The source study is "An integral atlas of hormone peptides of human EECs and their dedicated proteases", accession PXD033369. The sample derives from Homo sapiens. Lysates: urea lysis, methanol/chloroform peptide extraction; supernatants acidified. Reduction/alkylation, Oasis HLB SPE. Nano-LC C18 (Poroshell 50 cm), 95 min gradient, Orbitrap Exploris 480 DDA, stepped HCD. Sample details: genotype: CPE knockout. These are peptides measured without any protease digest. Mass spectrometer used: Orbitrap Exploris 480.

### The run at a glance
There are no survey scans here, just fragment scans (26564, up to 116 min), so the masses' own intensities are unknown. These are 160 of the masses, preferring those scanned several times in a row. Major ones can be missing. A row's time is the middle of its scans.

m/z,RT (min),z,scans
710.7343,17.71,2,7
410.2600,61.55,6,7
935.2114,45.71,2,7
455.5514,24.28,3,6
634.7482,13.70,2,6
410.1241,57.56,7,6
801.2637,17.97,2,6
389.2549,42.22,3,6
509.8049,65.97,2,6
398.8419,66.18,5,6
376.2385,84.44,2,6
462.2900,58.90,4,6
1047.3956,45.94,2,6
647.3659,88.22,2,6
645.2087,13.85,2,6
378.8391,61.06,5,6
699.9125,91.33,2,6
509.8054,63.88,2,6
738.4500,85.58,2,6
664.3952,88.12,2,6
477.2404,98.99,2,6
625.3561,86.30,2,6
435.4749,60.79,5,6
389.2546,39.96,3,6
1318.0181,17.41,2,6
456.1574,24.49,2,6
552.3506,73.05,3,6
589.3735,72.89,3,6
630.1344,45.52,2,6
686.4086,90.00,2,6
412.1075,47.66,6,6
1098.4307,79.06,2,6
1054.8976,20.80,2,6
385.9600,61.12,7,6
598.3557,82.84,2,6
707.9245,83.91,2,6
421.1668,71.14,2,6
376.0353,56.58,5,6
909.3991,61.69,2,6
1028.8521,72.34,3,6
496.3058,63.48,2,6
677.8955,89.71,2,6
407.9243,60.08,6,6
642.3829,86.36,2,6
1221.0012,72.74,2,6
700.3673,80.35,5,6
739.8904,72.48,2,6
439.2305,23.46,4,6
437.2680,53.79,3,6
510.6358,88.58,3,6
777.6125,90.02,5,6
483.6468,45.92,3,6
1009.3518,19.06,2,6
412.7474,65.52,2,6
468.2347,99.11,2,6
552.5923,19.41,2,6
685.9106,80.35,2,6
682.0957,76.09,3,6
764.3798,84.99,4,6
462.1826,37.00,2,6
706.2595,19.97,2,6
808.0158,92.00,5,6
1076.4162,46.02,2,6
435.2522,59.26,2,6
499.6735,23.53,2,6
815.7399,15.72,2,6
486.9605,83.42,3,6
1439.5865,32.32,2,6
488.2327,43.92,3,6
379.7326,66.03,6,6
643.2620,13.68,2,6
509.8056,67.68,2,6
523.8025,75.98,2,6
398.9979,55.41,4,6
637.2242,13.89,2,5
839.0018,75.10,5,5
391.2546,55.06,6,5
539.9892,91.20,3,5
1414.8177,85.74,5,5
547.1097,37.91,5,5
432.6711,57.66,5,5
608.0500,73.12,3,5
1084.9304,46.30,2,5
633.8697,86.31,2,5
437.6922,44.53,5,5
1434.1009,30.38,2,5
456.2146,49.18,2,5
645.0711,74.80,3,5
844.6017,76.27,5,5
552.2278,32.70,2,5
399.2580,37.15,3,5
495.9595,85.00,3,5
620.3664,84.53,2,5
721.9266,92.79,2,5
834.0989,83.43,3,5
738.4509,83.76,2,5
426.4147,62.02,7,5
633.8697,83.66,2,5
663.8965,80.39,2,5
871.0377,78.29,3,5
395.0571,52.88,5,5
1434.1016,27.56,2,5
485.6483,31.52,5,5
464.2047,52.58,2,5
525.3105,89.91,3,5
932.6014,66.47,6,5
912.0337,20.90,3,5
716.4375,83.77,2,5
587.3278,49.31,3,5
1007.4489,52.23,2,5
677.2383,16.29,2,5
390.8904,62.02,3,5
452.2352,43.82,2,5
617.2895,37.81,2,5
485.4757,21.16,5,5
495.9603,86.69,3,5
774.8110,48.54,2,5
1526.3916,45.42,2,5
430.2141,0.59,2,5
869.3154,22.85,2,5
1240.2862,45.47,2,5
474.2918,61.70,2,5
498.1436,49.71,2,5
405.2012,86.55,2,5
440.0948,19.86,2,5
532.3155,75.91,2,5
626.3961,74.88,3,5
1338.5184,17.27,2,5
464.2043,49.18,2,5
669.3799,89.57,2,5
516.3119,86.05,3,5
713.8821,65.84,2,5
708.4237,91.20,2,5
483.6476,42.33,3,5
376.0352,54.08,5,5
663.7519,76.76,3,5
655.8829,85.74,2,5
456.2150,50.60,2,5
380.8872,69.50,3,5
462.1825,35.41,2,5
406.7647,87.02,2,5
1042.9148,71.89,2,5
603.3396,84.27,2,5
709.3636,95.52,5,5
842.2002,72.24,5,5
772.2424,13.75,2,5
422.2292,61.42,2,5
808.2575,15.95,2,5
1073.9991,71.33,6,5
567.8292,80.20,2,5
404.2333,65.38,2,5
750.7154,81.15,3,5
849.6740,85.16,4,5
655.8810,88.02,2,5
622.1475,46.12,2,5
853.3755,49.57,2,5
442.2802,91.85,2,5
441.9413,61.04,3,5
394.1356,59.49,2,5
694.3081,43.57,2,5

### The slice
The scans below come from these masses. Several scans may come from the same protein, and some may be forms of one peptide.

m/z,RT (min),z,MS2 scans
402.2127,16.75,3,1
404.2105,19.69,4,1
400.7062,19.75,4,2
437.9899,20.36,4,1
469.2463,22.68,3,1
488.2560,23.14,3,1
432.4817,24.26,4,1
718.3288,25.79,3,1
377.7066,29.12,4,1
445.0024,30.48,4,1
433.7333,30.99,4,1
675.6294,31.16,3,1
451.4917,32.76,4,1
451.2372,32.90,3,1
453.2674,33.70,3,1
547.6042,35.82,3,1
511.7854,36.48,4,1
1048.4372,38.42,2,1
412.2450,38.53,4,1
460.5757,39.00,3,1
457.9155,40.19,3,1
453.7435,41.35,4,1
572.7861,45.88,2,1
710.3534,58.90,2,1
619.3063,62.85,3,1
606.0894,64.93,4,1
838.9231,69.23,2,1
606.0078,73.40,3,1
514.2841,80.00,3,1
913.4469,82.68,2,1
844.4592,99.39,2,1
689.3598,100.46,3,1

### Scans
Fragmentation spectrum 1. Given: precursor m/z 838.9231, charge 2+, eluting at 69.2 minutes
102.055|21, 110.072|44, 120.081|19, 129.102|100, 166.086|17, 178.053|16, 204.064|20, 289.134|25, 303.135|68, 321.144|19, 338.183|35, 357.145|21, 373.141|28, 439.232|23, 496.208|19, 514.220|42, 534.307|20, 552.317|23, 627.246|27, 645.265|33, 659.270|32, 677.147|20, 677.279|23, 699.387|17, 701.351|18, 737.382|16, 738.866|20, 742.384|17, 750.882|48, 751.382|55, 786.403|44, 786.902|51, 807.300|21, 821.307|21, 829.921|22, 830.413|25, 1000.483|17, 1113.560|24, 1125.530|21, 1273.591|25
Peaks accounted for:
1125.530: y10
738.866: y13(2+)
338.183: b3
439.232: b4
552.317: b5
699.387: b6
1000.483: b9
1113.560: b10
1273.591: b11
701.351: b12(2+)
750.882: b13(2+)
786.403: b14(2+)
786.902: y14-NH3(2+)
534.307: b5-H2O
829.921: parent-H2O(2+)
830.413: parent-NH3(2+)
289.134: int C(+57.02)K
102.055: immonium E
110.072: immonium H
120.081: immonium F
751.382: b13(2+) isotope
Proposed peptide: SLHTLFGDELC(+57.02)KVAS, 99%

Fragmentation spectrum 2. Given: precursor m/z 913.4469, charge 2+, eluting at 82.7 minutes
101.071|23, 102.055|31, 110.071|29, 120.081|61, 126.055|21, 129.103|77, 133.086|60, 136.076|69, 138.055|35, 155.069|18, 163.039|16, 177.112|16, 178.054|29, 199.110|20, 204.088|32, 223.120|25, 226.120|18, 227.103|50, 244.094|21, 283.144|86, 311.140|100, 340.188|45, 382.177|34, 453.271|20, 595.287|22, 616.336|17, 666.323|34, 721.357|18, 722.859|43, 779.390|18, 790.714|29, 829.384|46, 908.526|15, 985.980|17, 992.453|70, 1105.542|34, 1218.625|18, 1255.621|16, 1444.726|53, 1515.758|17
Peaks accounted for:
595.287: y5
666.323: y6
829.384: y7
992.453: y8
1105.542: y9
1218.625: y10
1444.726: y12
722.859: y12(2+)
1515.758: y13
311.140: b2
382.177: b3
721.357: b6
283.144: a2
199.110: int PE-CO
227.103: int PE
340.188: int PEL
453.271: int PELL
616.336: int PELLY
102.055: immonium E
120.081: immonium F
136.076: immonium Y
Proposed peptide: FYAPELLYYANKYNG, 99%

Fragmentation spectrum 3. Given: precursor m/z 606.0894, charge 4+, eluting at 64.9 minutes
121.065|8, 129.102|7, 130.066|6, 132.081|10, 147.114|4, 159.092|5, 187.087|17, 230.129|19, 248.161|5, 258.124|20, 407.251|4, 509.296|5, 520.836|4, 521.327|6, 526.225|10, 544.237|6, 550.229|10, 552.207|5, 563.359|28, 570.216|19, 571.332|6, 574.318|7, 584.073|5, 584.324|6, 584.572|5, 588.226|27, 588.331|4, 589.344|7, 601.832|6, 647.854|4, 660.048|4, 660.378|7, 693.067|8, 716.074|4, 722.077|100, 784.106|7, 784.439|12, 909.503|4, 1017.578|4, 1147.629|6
Peaks accounted for:
147.114: y1
248.161: y2
1147.629: y10
574.318: y10(2+)
647.854: y11(2+)
584.324: y15(3+)
660.048: y17(3+)
693.067: y18(3+)
722.077: y19(3+)
784.106: y20(3+)
588.331: y20(4+)
258.124: b2
784.439: b7
129.102: y1-H2O
230.129: a2
601.832: parent-NH3(4+)
159.092: immonium W
660.378: y17(3+) isotope
Proposed peptide: AWSVARLSQKFPKAEFVEVTK, 99%

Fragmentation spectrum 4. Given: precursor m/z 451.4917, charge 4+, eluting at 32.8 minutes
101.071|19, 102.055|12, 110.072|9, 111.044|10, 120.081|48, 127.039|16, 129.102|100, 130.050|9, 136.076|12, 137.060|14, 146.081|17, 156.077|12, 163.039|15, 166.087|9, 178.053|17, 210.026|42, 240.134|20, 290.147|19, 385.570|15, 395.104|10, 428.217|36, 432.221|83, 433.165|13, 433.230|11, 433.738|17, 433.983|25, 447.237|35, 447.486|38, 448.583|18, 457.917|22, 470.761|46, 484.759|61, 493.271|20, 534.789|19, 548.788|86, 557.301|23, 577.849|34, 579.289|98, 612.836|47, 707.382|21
Peaks accounted for:
432.221: y4
579.289: y5
290.147: y5(2+)
707.382: y6
428.217: b7(2+)
484.759: b8(2+)
548.788: b9(2+)
612.836: b10(2+)
457.917: b11(3+)
447.237: parent-NH3(4+)
101.071: immonium Q
102.055: immonium E
120.081: immonium F
447.486: parent-NH3(4+) isotope
Proposed peptide: (-17.03)-QRLRC(+57.02)ASIQKFGERA, 90%

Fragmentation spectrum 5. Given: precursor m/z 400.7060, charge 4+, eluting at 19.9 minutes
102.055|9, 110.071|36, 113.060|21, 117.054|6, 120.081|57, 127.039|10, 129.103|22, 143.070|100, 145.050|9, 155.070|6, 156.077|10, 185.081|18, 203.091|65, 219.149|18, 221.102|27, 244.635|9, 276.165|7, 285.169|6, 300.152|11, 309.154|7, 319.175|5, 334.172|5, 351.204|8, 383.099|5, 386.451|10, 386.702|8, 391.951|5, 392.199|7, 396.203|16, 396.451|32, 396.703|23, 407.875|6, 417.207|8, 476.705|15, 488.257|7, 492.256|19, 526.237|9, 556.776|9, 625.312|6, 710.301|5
Peaks accounted for:
351.204: y3
488.257: y4
244.635: y4(2+)
309.154: y5(2+)
285.169: b4(2+)
492.256: b8(2+)
556.776: b9(2+)
625.312: b10(2+)
417.207: b10(3+)
334.172: y3-NH3
300.152: y5-H2O(2+)
276.165: b4-H2O(2+)
396.203: parent-H2O(4+)
396.451: parent-NH3(4+)
102.055: immonium E
110.071: immonium H
120.081: immonium F
396.703: parent-NH3(4+) isotope
Proposed peptide: HRFKDLGEEHFKG, 90%

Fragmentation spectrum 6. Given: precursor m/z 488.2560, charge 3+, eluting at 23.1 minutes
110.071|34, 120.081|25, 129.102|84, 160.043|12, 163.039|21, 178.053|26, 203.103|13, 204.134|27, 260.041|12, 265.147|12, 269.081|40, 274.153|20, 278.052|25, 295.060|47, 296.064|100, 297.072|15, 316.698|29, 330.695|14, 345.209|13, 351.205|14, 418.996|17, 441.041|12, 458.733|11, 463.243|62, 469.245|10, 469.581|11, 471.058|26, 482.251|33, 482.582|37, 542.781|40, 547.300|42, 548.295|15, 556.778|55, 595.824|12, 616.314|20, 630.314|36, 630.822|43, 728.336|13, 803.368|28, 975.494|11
Peaks accounted for:
204.134: y2
351.205: y3
803.368: y7
458.733: y8(2+)
547.300: b4
274.153: b4(2+)
330.695: b5(2+)
975.494: b8
556.778: b9(2+)
630.314: b10(2+)
728.336: y6-H2O
265.147: b4-H2O(2+)
482.251: parent-H2O(3+)
482.582: parent-NH3(3+)
110.071: immonium H
120.081: immonium F
Proposed peptide: RFKDLGEEHFKG, 90%

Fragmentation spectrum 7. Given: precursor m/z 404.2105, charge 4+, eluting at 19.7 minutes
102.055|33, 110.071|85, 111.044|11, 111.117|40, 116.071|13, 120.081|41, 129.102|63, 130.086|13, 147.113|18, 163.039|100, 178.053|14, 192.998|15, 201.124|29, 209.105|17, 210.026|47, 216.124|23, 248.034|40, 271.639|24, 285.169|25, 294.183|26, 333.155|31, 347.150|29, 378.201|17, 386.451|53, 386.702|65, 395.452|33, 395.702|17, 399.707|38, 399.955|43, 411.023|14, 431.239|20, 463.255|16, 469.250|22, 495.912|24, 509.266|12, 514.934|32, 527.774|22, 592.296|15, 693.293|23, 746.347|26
Peaks accounted for:
147.113: y1
294.183: y2
431.239: y3
216.124: y3(2+)
746.347: y6
469.250: y11(3+)
514.934: y12(3+)
386.451: y12(4+)
209.105: b2
378.201: b6(2+)
463.255: b8(2+)
527.774: b9(2+)
592.296: b10(2+)
129.102: y1-H2O
130.086: y1-NH3
271.639: y4-H2O(2+)
399.707: parent-H2O(4+)
399.955: parent-NH3(4+)
102.055: immonium E
110.071: immonium H
120.081: immonium F
386.702: y12(4+) isotope
Proposed peptide: AHRFKDLGEEHFK, 99%

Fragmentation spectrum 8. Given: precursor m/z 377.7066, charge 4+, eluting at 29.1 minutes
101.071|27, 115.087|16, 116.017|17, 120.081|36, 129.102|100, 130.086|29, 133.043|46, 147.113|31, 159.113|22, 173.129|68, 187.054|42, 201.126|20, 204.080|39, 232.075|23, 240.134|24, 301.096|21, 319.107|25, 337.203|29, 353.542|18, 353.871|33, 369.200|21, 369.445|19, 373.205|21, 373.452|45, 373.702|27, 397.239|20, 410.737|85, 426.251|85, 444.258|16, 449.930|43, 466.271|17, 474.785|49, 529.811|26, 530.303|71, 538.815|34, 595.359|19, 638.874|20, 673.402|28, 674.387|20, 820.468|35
Peaks accounted for:
147.113: y1
673.402: y6
337.203: y6(2+)
820.468: y7
410.737: y7(2+)
474.785: y8(2+)
538.815: y9(2+)
595.359: y10(2+)
397.239: y10(3+)
638.874: y11(2+)
426.251: y11(3+)
674.387: y12(2+)
449.930: y12(3+)
232.075: b2
319.107: b3
129.102: y1-H2O
130.086: y1-NH3
466.271: y8-NH3(2+)
529.811: y9-H2O(2+)
530.303: y9-NH3(2+)
301.096: b3-H2O
133.043: a1
204.080: a2
373.205: parent-H2O(4+)
373.452: parent-NH3(4+)
173.129: int SI-CO
201.126: int SI
101.071: immonium Q
120.081: immonium F
373.702: parent-NH3(4+) isotope
Proposed peptide: C(+57.02)ASIQKFGERALK, 99%

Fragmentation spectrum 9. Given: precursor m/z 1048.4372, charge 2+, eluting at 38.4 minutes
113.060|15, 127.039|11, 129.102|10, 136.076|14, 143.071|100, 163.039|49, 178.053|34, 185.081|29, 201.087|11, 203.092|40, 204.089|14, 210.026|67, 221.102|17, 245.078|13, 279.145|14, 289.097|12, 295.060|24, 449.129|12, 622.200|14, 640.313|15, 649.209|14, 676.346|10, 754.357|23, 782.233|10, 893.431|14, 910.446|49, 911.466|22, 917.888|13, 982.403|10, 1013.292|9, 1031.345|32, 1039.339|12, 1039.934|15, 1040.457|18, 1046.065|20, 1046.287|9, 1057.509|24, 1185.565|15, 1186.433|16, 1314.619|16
Peaks accounted for:
782.233: y6
1039.339: y8
1186.433: y9
640.313: b5
754.357: b6
910.446: b8
1057.509: b9
1185.565: b10
1314.619: b11
245.078: y2-H2O
893.431: b8-NH3
1039.934: parent-NH3(2+)
449.129: int C(+57.02)C(+57.02)Q
136.076: immonium Y
Proposed peptide: YANKYNGVFQEC(+57.02)C(+57.02)QAED, 90%

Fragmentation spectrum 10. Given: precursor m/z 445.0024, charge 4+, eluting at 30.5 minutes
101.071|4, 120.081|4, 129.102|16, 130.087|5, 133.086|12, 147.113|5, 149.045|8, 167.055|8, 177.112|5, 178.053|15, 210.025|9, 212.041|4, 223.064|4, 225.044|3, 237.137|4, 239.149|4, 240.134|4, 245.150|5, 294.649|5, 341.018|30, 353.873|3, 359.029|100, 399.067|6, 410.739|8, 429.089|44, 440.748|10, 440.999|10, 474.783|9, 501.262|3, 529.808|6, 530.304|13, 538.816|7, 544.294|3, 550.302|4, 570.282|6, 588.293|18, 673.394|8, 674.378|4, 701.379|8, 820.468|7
Relative to scan 8, this peptide measures about 269.18 Da heavier. Recurring here: that scan's y1, y6, y7, y7(2+), y8(2+) and y9(2+). Moved by the same mass: scan 8's b2 to 501.262 (b4 here), b3 to 588.293 (b5 here).
Peaks accounted for:
147.113: y1
673.394: y6
820.468: y7
410.739: y7(2+)
474.783: y8(2+)
538.816: y9(2+)
501.262: b4
588.293: b5
294.649: b5(2+)
701.379: b6
544.294: b14(3+)
129.102: y1-H2O
130.087: y1-NH3
529.808: y9-H2O(2+)
530.304: y9-NH3(2+)
570.282: b5-H2O
440.748: parent-NH3(4+)
101.071: immonium Q
120.081: immonium F
440.999: parent-NH3(4+) isotope
Proposed peptide: LRC(+57.02)ASIQKFGERALK, 99%

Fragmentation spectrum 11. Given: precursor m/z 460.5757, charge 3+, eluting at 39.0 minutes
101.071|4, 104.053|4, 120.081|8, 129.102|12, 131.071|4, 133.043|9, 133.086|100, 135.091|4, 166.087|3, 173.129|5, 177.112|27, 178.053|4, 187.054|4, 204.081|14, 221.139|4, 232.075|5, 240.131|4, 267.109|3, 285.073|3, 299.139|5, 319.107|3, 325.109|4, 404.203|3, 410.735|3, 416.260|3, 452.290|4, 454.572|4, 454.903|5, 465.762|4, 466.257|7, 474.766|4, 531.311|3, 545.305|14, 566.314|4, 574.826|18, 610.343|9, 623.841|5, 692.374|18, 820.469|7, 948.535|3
Against scan 8, the neutral mass is about 128.09 Da lighter. Recurring here: scan 8's b2 and b3. Moved by the same mass, divided by the ion's charge: that scan's y6 to 545.305 (y5 here), y7 to 692.374 (y6 here), y8(2+) to 410.735 (y7(2+) here), y9(2+) to 474.766 (y8(2+) here), y10(2+) to 531.311 (y9(2+) here).
Peaks accounted for:
545.305: y5
692.374: y6
820.469: y7
410.735: y7(2+)
948.535: y8
474.766: y8(2+)
531.311: y9(2+)
574.826: y10(2+)
610.343: y11(2+)
232.075: b2
319.107: b3
465.762: y8-H2O(2+)
466.257: y8-NH3(2+)
566.314: y10-NH3(2+)
133.043: a1
204.081: a2
454.572: parent-H2O(3+)
454.903: parent-NH3(3+)
101.071: immonium Q
120.081: immonium F
Proposed peptide: C(+57.02)ASIQKFGERAL, 99%

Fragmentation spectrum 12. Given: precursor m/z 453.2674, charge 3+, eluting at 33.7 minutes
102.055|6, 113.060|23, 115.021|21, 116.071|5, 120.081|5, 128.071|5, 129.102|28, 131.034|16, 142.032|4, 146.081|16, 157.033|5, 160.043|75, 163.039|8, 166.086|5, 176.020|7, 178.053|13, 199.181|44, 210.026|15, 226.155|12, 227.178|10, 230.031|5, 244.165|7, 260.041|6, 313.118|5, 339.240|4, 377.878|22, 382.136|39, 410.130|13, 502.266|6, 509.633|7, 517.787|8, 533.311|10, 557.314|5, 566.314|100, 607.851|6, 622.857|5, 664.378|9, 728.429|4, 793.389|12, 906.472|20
Peaks accounted for:
793.389: y6
906.472: y7
517.787: y8(2+)
566.314: y9(2+)
377.878: y9(3+)
622.857: y10(2+)
227.178: b2
129.102: y1-H2O
557.314: y9-H2O(2+)
533.311: b9-NH3(2+)
199.181: a2
339.240: int LPK
102.055: immonium E
Proposed peptide: LLPKIETMREK, 99%

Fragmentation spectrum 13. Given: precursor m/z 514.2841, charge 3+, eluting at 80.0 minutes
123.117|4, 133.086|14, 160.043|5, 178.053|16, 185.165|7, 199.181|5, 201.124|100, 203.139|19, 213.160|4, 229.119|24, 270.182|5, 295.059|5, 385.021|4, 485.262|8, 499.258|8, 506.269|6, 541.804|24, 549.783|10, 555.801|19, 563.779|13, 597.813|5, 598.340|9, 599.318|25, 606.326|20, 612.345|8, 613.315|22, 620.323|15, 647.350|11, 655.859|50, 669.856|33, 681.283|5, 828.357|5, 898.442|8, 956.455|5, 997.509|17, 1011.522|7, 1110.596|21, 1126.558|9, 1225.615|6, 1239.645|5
Peaks accounted for:
203.139: y2
229.119: b2
681.283: b6
828.357: b7
956.455: b8
1126.558: b10
563.779: b10(2+)
1225.615: b11
613.315: b11(2+)
669.856: b12(2+)
201.124: a2
185.165: int LV-CO
213.160: int LV
270.182: int GLV
Proposed peptide: DLGEEHFKGLVLIA, 99%

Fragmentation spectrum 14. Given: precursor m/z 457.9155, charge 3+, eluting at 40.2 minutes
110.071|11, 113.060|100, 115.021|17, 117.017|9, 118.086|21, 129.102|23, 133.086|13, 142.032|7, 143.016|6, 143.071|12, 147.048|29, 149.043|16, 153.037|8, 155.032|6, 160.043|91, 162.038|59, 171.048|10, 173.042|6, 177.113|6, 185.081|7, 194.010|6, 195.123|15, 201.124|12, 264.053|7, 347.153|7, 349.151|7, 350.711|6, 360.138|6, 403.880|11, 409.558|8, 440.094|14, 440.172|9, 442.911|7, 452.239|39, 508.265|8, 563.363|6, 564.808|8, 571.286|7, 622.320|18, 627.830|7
Peaks accounted for:
118.086: y1
350.711: y6(2+)
508.265: y9(2+)
564.808: y10(2+)
622.320: y11(2+)
571.286: b10(2+)
627.830: b11(2+)
452.239: parent-NH3(3+)
110.071: immonium H
Proposed peptide: KDLGEEHFKGLV, 99%

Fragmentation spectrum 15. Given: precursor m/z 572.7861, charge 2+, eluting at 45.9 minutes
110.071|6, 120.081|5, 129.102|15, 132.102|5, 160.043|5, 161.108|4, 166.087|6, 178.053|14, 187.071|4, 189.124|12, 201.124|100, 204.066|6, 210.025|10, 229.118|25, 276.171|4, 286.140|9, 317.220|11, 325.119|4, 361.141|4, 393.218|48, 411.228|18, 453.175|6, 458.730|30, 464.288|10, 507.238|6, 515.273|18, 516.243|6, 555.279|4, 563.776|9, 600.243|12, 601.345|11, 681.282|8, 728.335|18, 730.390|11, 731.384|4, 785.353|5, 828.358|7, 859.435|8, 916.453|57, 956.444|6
Against scan 13, the neutral mass is about 396.27 Da lighter. The peaks in common include scan 13's b2, b6, b7 and b8.
Peaks accounted for:
132.102: y1
189.124: y2
317.220: y3
464.288: y4
601.345: y5
730.390: y6
859.435: y7
916.453: y8
458.730: y8(2+)
515.273: y9(2+)
229.118: b2
286.140: b3
681.282: b6
828.358: b7
956.444: b8
507.238: b9(2+)
201.124: a2
563.776: parent-H2O(2+)
187.071: int GE
276.171: int FK
453.175: int GEEH
110.071: immonium H
120.081: immonium F
Proposed peptide: DLGEEHFKGL, 99%

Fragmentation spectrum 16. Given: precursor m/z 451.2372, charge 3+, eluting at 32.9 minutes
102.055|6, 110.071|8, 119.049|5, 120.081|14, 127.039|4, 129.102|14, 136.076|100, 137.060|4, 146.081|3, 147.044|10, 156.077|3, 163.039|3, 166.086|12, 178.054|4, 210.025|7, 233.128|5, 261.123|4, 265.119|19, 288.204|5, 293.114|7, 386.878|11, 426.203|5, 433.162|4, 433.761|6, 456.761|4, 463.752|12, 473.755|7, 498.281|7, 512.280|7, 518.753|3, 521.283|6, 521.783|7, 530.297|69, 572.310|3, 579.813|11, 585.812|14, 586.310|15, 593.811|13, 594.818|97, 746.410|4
Peaks accounted for:
166.086: y1
426.203: y3
473.755: y7(2+)
530.297: y8(2+)
594.818: y9(2+)
293.114: b2
463.752: b7(2+)
512.280: b8(2+)
593.811: b9(2+)
521.783: y8-NH3(2+)
585.812: y9-H2O(2+)
586.310: y9-NH3(2+)
265.119: a2
233.128: int PY-CO
261.123: int PY
102.055: immonium E
110.071: immonium H
120.081: immonium F
136.076: immonium Y
Proposed peptide: YEIARRHPYF, 99%

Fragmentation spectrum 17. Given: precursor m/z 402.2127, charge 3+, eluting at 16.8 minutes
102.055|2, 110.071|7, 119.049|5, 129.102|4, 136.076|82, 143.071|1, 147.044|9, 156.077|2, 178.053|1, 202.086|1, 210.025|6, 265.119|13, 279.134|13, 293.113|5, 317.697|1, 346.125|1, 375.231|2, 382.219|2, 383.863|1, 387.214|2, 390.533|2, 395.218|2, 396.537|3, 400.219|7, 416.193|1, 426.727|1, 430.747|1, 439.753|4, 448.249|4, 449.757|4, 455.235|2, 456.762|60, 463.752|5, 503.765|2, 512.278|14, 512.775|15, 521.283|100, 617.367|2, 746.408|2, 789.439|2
Relative to scan 16, this peptide measures about 147.07 Da lighter. Shared peaks include scan 16's b2, b7(2+) and b8(2+). Moved by the same mass, divided by the ion's charge: scan 16's y3 to 279.134 (y2 here), y7(2+) to 400.219 (y6(2+) here), y8(2+) to 456.762 (y7(2+) here), y9(2+) to 521.283 (y8(2+) here).
Peaks accounted for:
279.134: y2
416.193: y3
400.219: y6(2+)
456.762: y7(2+)
521.283: y8(2+)
293.113: b2
789.439: b6
395.218: b6(2+)
463.752: b7(2+)
512.278: b8(2+)
448.249: y7-NH3(2+)
512.775: y8-NH3(2+)
455.235: b7-NH3(2+)
503.765: b8-NH3(2+)
265.119: a2
396.537: parent-NH3(3+)
102.055: immonium E
110.071: immonium H
136.076: immonium Y
Proposed peptide: YEIARRHPY, 99%

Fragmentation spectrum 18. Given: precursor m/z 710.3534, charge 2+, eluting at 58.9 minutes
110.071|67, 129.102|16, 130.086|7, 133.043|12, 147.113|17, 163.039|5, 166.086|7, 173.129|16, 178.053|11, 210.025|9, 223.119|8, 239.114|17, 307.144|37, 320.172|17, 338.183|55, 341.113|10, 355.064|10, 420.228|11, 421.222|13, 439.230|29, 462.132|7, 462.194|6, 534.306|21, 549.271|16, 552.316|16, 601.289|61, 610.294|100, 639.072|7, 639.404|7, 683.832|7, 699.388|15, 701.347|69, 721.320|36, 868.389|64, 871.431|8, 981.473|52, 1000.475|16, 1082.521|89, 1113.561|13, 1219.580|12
Against scan 1, the neutral mass is about 257.14 Da lighter. The peaks in common include scan 1's b3, b4, b5, b6, b9 and b10. Moved by the same mass, divided by the ion's charge: that scan's y10 to 868.389 (y7 here), y13(2+) to 610.294 (y10(2+) here).
Peaks accounted for:
147.113: y1
307.144: y2
420.228: y3
549.271: y4
721.320: y6
868.389: y7
981.473: y8
1082.521: y9
1219.580: y10
610.294: y10(2+)
338.183: b3
439.230: b4
552.316: b5
699.388: b6
871.431: b8
1000.475: b9
1113.561: b10
129.102: y1-H2O
130.086: y1-NH3
601.289: y10-H2O(2+)
320.172: b3-H2O
421.222: b4-H2O
534.306: b5-H2O
173.129: a2
701.347: parent-H2O(2+)
239.114: int HT
110.071: immonium H
133.043: immonium C(cam)
Proposed peptide: SLHTLFGDELC(+57.02)K, 99%

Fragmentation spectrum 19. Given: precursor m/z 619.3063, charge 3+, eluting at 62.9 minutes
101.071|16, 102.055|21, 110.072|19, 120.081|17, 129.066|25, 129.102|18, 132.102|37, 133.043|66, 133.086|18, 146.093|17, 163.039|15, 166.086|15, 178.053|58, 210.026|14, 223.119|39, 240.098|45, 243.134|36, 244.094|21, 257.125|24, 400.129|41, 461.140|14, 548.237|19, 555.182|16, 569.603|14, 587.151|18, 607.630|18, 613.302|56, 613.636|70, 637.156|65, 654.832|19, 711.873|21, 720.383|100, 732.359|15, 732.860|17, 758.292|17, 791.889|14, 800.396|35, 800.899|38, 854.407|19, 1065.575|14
Peaks accounted for:
132.102: y1
720.383: y12(2+)
800.396: y13(2+)
257.125: b2
243.134: y2-H2O
711.873: y12-NH3(2+)
791.889: y13-NH3(2+)
240.098: b2-NH3
400.129: b3-NH3
758.292: b6-H2O
732.359: b12-H2O(2+)
732.860: b12-NH3(2+)
854.407: b14-NH3(2+)
101.071: a1
613.302: parent-H2O(3+)
613.636: parent-NH3(3+)
244.094: int NE
102.055: immonium E
110.072: immonium H
120.081: immonium F
133.043: immonium C(cam)
800.899: y13(2+) isotope
Proposed peptide: QQC(+57.02)PFDEHVKLVNEL, 60%

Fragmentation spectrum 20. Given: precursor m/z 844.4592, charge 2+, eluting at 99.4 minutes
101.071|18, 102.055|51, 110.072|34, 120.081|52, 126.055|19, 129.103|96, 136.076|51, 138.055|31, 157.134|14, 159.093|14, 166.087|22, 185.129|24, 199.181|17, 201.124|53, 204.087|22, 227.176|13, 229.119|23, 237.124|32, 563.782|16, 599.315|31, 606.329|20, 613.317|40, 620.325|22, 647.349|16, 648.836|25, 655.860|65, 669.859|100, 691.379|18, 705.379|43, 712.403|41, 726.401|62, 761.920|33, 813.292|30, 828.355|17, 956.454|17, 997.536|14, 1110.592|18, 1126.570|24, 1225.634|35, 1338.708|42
Relative to scan 13, the neutral mass is about 147.07 Da heavier. Recurring here: that scan's b2, b7, b8, b10(2+), b11, b11(2+) and b12(2+).
Peaks accounted for:
166.087: y1
237.124: y2
229.119: b2
828.355: b7
956.454: b8
563.782: b10(2+)
1225.634: b11
613.317: b11(2+)
1338.708: b12
669.859: b12(2+)
726.401: b13(2+)
761.920: b14(2+)
201.124: a2
157.134: int IA-CO
185.129: int IA
199.181: int LI-CO
227.176: int LI
102.055: immonium E
110.072: immonium H
120.081: immonium F
Proposed peptide: DLGEEHFKGLVLIAF, 99%

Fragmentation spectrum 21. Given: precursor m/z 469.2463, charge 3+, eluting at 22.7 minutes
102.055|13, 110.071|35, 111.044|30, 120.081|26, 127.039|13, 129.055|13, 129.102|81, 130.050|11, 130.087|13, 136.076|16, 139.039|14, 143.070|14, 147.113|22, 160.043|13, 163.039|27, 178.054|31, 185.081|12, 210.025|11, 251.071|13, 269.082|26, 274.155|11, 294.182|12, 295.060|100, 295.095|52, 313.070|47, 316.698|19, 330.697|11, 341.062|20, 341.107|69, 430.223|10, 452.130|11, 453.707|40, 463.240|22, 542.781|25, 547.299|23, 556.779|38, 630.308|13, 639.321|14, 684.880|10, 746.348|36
Against scan 6, this peptide measures about 57.03 Da lighter. Shared peaks include that scan's b4, b4(2+), b5(2+), b9(2+) and b10(2+). Shifted by that mass, divided by the ion's charge: that scan's y3 to 294.182 (y2 here), y7 to 746.348 (y6 here), y8(2+) to 430.223 (y7(2+) here).
Peaks accounted for:
147.113: y1
294.182: y2
746.348: y6
430.223: y7(2+)
547.299: b4
274.155: b4(2+)
330.697: b5(2+)
556.779: b9(2+)
630.308: b10(2+)
129.102: y1-H2O
130.087: y1-NH3
542.781: y9-H2O(2+)
463.240: parent-H2O(3+)
102.055: immonium E
110.071: immonium H
120.081: immonium F
Proposed peptide: RFKDLGEEHFK, 90%

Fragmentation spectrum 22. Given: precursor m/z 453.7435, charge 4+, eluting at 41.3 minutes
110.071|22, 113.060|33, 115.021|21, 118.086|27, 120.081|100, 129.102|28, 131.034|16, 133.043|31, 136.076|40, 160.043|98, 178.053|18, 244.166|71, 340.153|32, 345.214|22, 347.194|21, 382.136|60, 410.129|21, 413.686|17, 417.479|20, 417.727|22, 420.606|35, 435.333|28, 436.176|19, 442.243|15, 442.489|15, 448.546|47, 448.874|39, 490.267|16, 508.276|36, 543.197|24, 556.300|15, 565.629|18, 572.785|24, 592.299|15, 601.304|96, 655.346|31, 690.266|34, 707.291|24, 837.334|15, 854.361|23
Peaks accounted for:
118.086: y1
565.629: b14(3+)
556.300: y10-NH3(2+)
110.071: immonium H
120.081: immonium F
Proposed peptide: HRFKDLGEEHFKGLV, 60%

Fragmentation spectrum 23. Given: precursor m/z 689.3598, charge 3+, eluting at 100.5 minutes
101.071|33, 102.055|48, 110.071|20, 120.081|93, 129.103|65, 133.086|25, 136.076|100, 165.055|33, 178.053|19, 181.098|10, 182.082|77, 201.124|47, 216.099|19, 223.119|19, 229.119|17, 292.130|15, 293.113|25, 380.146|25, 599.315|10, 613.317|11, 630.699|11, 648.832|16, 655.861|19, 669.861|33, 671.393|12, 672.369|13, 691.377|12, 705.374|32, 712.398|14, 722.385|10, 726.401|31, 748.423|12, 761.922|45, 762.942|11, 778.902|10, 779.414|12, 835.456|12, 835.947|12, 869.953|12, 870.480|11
Compared with scan 20, the neutral mass is about 378.15 Da heavier. Recurring here: that scan's b2, b11(2+), b12(2+), b13(2+) and b14(2+).
Peaks accounted for:
182.082: y1
229.119: b2
613.317: b11(2+)
669.861: b12(2+)
726.401: b13(2+)
761.922: b14(2+)
835.456: b15(2+)
292.130: y2-H2O
293.113: y2-NH3
380.146: y3-NH3
201.124: a2
216.099: int SQ
101.071: immonium Q
102.055: immonium E
110.071: immonium H
120.081: immonium F
136.076: immonium Y
Proposed peptide: DLGEEHFKGLVLIAFSQY, 90%

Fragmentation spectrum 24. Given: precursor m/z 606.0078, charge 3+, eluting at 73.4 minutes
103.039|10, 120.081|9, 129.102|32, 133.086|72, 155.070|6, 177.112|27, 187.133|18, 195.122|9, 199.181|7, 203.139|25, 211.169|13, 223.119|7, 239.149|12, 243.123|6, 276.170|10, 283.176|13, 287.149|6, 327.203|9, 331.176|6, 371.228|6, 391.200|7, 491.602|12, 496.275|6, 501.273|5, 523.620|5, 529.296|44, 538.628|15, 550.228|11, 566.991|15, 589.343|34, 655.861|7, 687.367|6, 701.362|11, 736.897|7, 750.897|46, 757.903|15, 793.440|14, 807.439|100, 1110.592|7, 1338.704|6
Against scan 13, the neutral mass is about 275.17 Da heavier. Recurring here: that scan's y2. Moved by the same mass, divided by the ion's charge: scan 13's b10(2+) to 701.362 (b12(2+) here), b11(2+) to 750.897 (b13(2+) here), b12(2+) to 807.439 (b14(2+) here).
Peaks accounted for:
203.139: y2
276.170: b2
391.200: b3
701.362: b12(2+)
750.897: b13(2+)
807.439: b14(2+)
120.081: immonium F
Proposed peptide: FKDLGEEHFKGLVLIA, 90%

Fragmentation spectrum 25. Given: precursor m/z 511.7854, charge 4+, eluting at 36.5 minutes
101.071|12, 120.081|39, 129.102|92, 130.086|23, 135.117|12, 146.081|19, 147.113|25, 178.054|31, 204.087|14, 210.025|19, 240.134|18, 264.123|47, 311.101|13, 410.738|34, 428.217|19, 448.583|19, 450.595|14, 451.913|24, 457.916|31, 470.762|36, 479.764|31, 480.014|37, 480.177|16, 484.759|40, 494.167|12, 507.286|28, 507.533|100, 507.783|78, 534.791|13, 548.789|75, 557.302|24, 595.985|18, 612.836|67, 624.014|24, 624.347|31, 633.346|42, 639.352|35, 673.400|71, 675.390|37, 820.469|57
Against scan 4, this peptide measures about 241.17 Da heavier. Shared peaks include that scan's b7(2+), b8(2+), b9(2+), b10(2+) and b11(3+). Moved by the same mass, divided by the ion's charge: scan 4's y4 to 673.400 (y6 here), y5 to 820.469 (y7 here), y5(2+) to 410.738 (y7(2+) here).
Peaks accounted for:
147.113: y1
673.400: y6
820.469: y7
410.738: y7(2+)
428.217: b7(2+)
484.759: b8(2+)
548.789: b9(2+)
612.836: b10(2+)
457.916: b11(3+)
633.346: b16(3+)
129.102: y1-H2O
130.086: y1-NH3
507.286: parent-H2O(4+)
507.533: parent-NH3(4+)
101.071: immonium Q
120.081: immonium F
507.783: parent-NH3(4+) isotope
Proposed peptide: (-17.03)-QRLRC(+57.02)ASIQKFGERALK, 90%

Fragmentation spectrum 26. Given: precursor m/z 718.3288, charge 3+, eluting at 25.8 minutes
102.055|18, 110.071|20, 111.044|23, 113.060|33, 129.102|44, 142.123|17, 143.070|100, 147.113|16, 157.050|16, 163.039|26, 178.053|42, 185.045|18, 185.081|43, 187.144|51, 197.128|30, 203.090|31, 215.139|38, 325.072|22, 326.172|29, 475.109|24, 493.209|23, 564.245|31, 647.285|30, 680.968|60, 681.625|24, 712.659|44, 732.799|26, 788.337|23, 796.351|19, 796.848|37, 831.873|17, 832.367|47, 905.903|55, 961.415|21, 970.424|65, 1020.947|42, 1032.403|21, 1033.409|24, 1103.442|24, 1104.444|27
Peaks accounted for:
147.113: y1
493.209: y4
564.245: y5
788.337: y7
1032.403: y9
1103.442: y10
796.351: y14(2+)
831.873: y15(2+)
215.139: b2
129.102: y1-H2O
961.415: y17-NH3(2+)
197.128: b2-H2O
326.172: b3-H2O
187.144: a2
712.659: parent-NH3(3+)
102.055: immonium E
110.071: immonium H
796.848: y14(2+) isotope
1033.409: y9 isotope
1104.444: y10 isotope
Proposed peptide: LTEFAKTC(+57.02)VADESHAGC(+57.02)EK, 99%

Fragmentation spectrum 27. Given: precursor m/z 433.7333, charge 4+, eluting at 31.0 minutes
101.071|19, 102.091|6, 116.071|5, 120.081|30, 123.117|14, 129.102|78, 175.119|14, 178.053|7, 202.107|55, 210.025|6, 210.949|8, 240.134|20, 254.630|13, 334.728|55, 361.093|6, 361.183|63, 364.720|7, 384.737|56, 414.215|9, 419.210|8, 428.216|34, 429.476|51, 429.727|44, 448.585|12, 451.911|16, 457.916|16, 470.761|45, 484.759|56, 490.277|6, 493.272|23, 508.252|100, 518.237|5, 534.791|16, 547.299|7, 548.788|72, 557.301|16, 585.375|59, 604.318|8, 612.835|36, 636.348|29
Relative to scan 4, this peptide measures about 71.03 Da lighter. The peaks in common include that scan's b7(2+), b8(2+), b9(2+), b10(2+) and b11(3+). Shifted by that mass, divided by the ion's charge: scan 4's y4 to 361.183 (y3 here), y5 to 508.252 (y4 here), y5(2+) to 254.630 (y4(2+) here), y6 to 636.348 (y5 here).
Peaks accounted for:
175.119: y1
361.183: y3
508.252: y4
254.630: y4(2+)
636.348: y5
428.216: b7(2+)
484.759: b8(2+)
548.788: b9(2+)
612.835: b10(2+)
457.916: b11(3+)
419.210: b7-H2O(2+)
604.318: b10-NH3(2+)
429.476: parent-NH3(4+)
101.071: immonium Q
120.081: immonium F
429.727: parent-NH3(4+) isotope
Proposed peptide: (-17.03)-QRLRC(+57.02)ASIQKFGER, 90%

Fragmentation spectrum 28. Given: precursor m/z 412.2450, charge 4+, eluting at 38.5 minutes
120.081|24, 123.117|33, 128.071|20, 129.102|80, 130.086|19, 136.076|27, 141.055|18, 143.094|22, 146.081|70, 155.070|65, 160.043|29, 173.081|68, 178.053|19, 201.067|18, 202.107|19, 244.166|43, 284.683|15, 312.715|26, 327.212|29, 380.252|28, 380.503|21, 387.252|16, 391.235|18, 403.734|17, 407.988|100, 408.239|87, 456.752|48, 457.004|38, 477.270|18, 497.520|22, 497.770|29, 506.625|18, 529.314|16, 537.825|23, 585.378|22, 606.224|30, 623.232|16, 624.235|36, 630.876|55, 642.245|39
Peaks accounted for:
244.166: y2
391.235: y3
537.825: y9(2+)
630.876: y11(2+)
506.625: y13(3+)
129.102: y1-H2O
130.086: y1-NH3
529.314: y9-NH3(2+)
407.988: parent-NH3(4+)
327.212: int VAR
120.081: immonium F
408.239: parent-NH3(4+) isotope
Proposed peptide: KAWSVARLSQKFPK, 90%

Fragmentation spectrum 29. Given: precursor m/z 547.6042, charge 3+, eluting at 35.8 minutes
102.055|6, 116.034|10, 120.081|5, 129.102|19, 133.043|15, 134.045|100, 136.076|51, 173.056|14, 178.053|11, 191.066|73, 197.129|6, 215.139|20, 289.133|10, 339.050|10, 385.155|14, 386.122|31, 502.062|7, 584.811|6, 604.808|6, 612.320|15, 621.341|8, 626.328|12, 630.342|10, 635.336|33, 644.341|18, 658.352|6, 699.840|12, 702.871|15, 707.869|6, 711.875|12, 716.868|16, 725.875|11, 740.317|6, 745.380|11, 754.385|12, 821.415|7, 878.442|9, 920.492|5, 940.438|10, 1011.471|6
Peaks accounted for:
134.045: y1
191.066: y2
740.317: y6
940.438: y8
1011.471: y9
699.840: y12(2+)
644.341: b11(2+)
725.875: b12(2+)
754.385: b13(2+)
116.034: y1-H2O
173.056: y2-H2O
385.155: b3-H2O
612.320: b5-H2O
584.811: b10-H2O(2+)
635.336: b11-H2O(2+)
716.868: b12-H2O(2+)
745.380: b13-H2O(2+)
102.055: a1
215.139: a2
289.133: int C(+57.02)K
133.043: immonium C(cam)
136.076: immonium Y
Proposed peptide: ELC(+57.02)KVASLRETYGD, 99%

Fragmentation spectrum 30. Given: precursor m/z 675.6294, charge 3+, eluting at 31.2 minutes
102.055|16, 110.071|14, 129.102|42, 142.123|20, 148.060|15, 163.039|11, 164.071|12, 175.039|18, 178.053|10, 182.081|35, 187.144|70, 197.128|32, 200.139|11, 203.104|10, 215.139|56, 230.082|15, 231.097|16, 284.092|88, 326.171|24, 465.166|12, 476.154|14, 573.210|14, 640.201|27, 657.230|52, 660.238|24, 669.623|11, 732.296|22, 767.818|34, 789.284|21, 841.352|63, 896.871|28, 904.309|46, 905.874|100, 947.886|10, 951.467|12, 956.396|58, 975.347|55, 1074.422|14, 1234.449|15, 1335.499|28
Relative to scan 26, this peptide measures about 128.10 Da lighter. The peaks in common include scan 26's b2. Moved by the same mass, divided by the ion's charge: that scan's y7 to 660.238 (y6 here), y9 to 904.309 (y8 here), y10 to 975.347 (y9 here), y14(2+) to 732.296 (y13(2+) here), y15(2+) to 767.818 (y14(2+) here).
Peaks accounted for:
148.060: y1
573.210: y5
660.238: y6
789.284: y7
904.309: y8
975.347: y9
1074.422: y10
1234.449: y11
1335.499: y12
732.296: y13(2+)
767.818: y14(2+)
841.352: y15(2+)
905.874: y16(2+)
956.396: y17(2+)
215.139: b2
951.467: b8
896.871: y16-H2O(2+)
947.886: y17-NH3(2+)
197.128: b2-H2O
326.171: b3-H2O
187.144: a2
669.623: parent-H2O(3+)
200.139: int AK
203.104: int TE-CO
231.097: int TE
102.055: immonium E
110.071: immonium H
Proposed peptide: LTEFAKTC(+57.02)VADESHAGC(+57.02)E, 99%

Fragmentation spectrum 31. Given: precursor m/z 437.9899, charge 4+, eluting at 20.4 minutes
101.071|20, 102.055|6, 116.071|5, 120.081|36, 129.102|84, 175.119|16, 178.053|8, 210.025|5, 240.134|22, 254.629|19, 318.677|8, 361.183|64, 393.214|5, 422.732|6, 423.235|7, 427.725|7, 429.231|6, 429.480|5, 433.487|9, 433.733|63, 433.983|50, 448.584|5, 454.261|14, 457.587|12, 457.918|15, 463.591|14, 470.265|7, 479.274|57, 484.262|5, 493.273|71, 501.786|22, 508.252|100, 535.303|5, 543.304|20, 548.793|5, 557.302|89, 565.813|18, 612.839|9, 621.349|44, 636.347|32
Against scan 27, this peptide measures about 17.03 Da heavier. Shared peaks include that scan's y1, y3, y4, y4(2+) and y5. Moved by the same mass, divided by the ion's charge: that scan's b8(2+) to 493.273, b9(2+) to 557.302, b10(2+) to 621.349, b11(3+) to 463.591.
Peaks accounted for:
175.119: y1
361.183: y3
508.252: y4
254.629: y4(2+)
636.347: y5
318.677: y5(2+)
393.214: b6(2+)
493.273: b8(2+)
557.302: b9(2+)
621.349: b10(2+)
463.591: b11(3+)
427.725: b7-H2O(2+)
484.262: b8-H2O(2+)
548.793: b9-NH3(2+)
612.839: b10-NH3(2+)
101.071: a1
433.487: parent-H2O(4+)
433.733: parent-NH3(4+)
102.055: immonium E
120.081: immonium F
433.983: parent-NH3(4+) isotope
Proposed peptide: QRLRC(+57.02)ASIQKFGER, 90%

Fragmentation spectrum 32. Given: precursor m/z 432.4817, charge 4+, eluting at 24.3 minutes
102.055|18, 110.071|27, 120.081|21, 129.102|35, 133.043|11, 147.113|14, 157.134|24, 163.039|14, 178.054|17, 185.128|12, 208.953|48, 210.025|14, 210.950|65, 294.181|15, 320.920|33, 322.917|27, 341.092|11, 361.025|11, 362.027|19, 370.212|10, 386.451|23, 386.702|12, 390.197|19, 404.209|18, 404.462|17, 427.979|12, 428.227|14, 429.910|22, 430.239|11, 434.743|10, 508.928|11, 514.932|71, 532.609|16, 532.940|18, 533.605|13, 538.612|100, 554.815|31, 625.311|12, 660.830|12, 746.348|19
Relative to scan 7, this peptide measures about 113.08 Da heavier. Shared peaks include that scan's y1, y2, y6, y12(3+) and y12(4+). Shifted by that mass, divided by the ion's charge: that scan's b6(2+) to 434.743 (b7(2+) here).
Peaks accounted for:
147.113: y1
294.181: y2
746.348: y6
625.311: y10(2+)
514.932: y12(3+)
386.451: y12(4+)
538.612: y13(3+)
404.209: y13(4+)
185.128: b2
434.743: b7(2+)
129.102: y1-H2O
157.134: a2
427.979: parent-H2O(4+)
428.227: parent-NH3(4+)
102.055: immonium E
110.071: immonium H
120.081: immonium F
386.702: y12(4+) isotope
404.462: y13(4+) isotope
Proposed peptide: IAHRFKDLGEEHFK, 99%

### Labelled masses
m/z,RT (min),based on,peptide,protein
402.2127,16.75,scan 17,YEIARRHPY,"ALB of Bos taurus, a contaminant"
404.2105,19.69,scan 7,AHRFKDLGEEHFK,"ALB of Bos taurus, a contaminant"
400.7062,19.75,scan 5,HRFKDLGEEHFKG,"ALB of Bos taurus, a contaminant"
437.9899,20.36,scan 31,QRLRC(+57.02)ASIQKFGER,"ALB of Bos taurus, a contaminant"
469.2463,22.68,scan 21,RFKDLGEEHFK,"ALB of Bos taurus, a contaminant"
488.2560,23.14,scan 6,RFKDLGEEHFKG,"ALB of Bos taurus, a contaminant"
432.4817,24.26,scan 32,IAHRFKDLGEEHFK,"ALB of Bos taurus, a contaminant"
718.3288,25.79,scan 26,LTEFAKTC(+57.02)VADESHAGC(+57.02)EK,"ALB of Bos taurus, a contaminant"
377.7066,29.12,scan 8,C(+57.02)ASIQKFGERALK,"ALB of Bos taurus, a contaminant"
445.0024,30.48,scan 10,LRC(+57.02)ASIQKFGERALK,"ALB of Bos taurus, a contaminant"
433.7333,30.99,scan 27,(-17.03)-QRLRC(+57.02)ASIQKFGER,"ALB of Bos taurus, a contaminant"
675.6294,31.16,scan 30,LTEFAKTC(+57.02)VADESHAGC(+57.02)E,"ALB of Bos taurus, a contaminant"
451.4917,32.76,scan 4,(-17.03)-QRLRC(+57.02)ASIQKFGERA,"ALB of Bos taurus, a contaminant"
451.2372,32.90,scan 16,YEIARRHPYF,"ALB of Bos taurus, a contaminant"
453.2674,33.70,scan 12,LLPKIETMREK,"ALB of Bos taurus, a contaminant"
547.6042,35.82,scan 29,ELC(+57.02)KVASLRETYGD,"ALB of Bos taurus, a contaminant"
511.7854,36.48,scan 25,(-17.03)-QRLRC(+57.02)ASIQKFGERALK,"ALB of Bos taurus, a contaminant"
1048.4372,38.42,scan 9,YANKYNGVFQEC(+57.02)C(+57.02)QAED,"ALB of Bos taurus, a contaminant"
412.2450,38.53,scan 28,KAWSVARLSQKFPK,"ALB of Bos taurus, a contaminant"
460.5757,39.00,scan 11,C(+57.02)ASIQKFGERAL,"ALB of Bos taurus, a contaminant"
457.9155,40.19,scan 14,KDLGEEHFKGLV,"ALB of Bos taurus, a contaminant"
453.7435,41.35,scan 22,HRFKDLGEEHFKGLV (uncertain),"ALB of Bos taurus, a contaminant, if the peptide is right"
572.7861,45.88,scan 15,DLGEEHFKGL,"ALB of Bos taurus, a contaminant"
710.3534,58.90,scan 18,SLHTLFGDELC(+57.02)K,"ALB of Bos taurus, a contaminant"
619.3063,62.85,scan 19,QQC(+57.02)PFDEHVKLVNEL (uncertain),"ALB of Bos taurus, a contaminant, if the peptide is right"
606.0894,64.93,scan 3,AWSVARLSQKFPKAEFVEVTK,"ALB of Bos taurus, a contaminant"
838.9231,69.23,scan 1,SLHTLFGDELC(+57.02)KVAS,"ALB of Bos taurus, a contaminant"
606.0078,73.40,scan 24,FKDLGEEHFKGLVLIA,"ALB of Bos taurus, a contaminant"
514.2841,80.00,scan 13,DLGEEHFKGLVLIA,"ALB of Bos taurus, a contaminant"
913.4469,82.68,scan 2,FYAPELLYYANKYNG,"ALB of Bos taurus, a contaminant"
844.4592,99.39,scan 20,DLGEEHFKGLVLIAF,"ALB of Bos taurus, a contaminant"
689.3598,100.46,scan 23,DLGEEHFKGLVLIAFSQY,"ALB of Bos taurus, a contaminant"

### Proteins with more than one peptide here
- Scans 1, 2, 3, 4, 5, 6, 7, 8, 9, 10, 11, 12, 13, 14, 15, 16, 17, 18, 20, 21, 23, 24, 25, 26, 27, 28, 29, 30, 31 and 32: 29 peptides of Albumin (ALB, P02769, Bos taurus), a common contaminant. These scans cover residues 31-54, 70-110, 163-196, 201-211 and 219-256 of its 607 residues. Scans 19 and 22 may belong here too.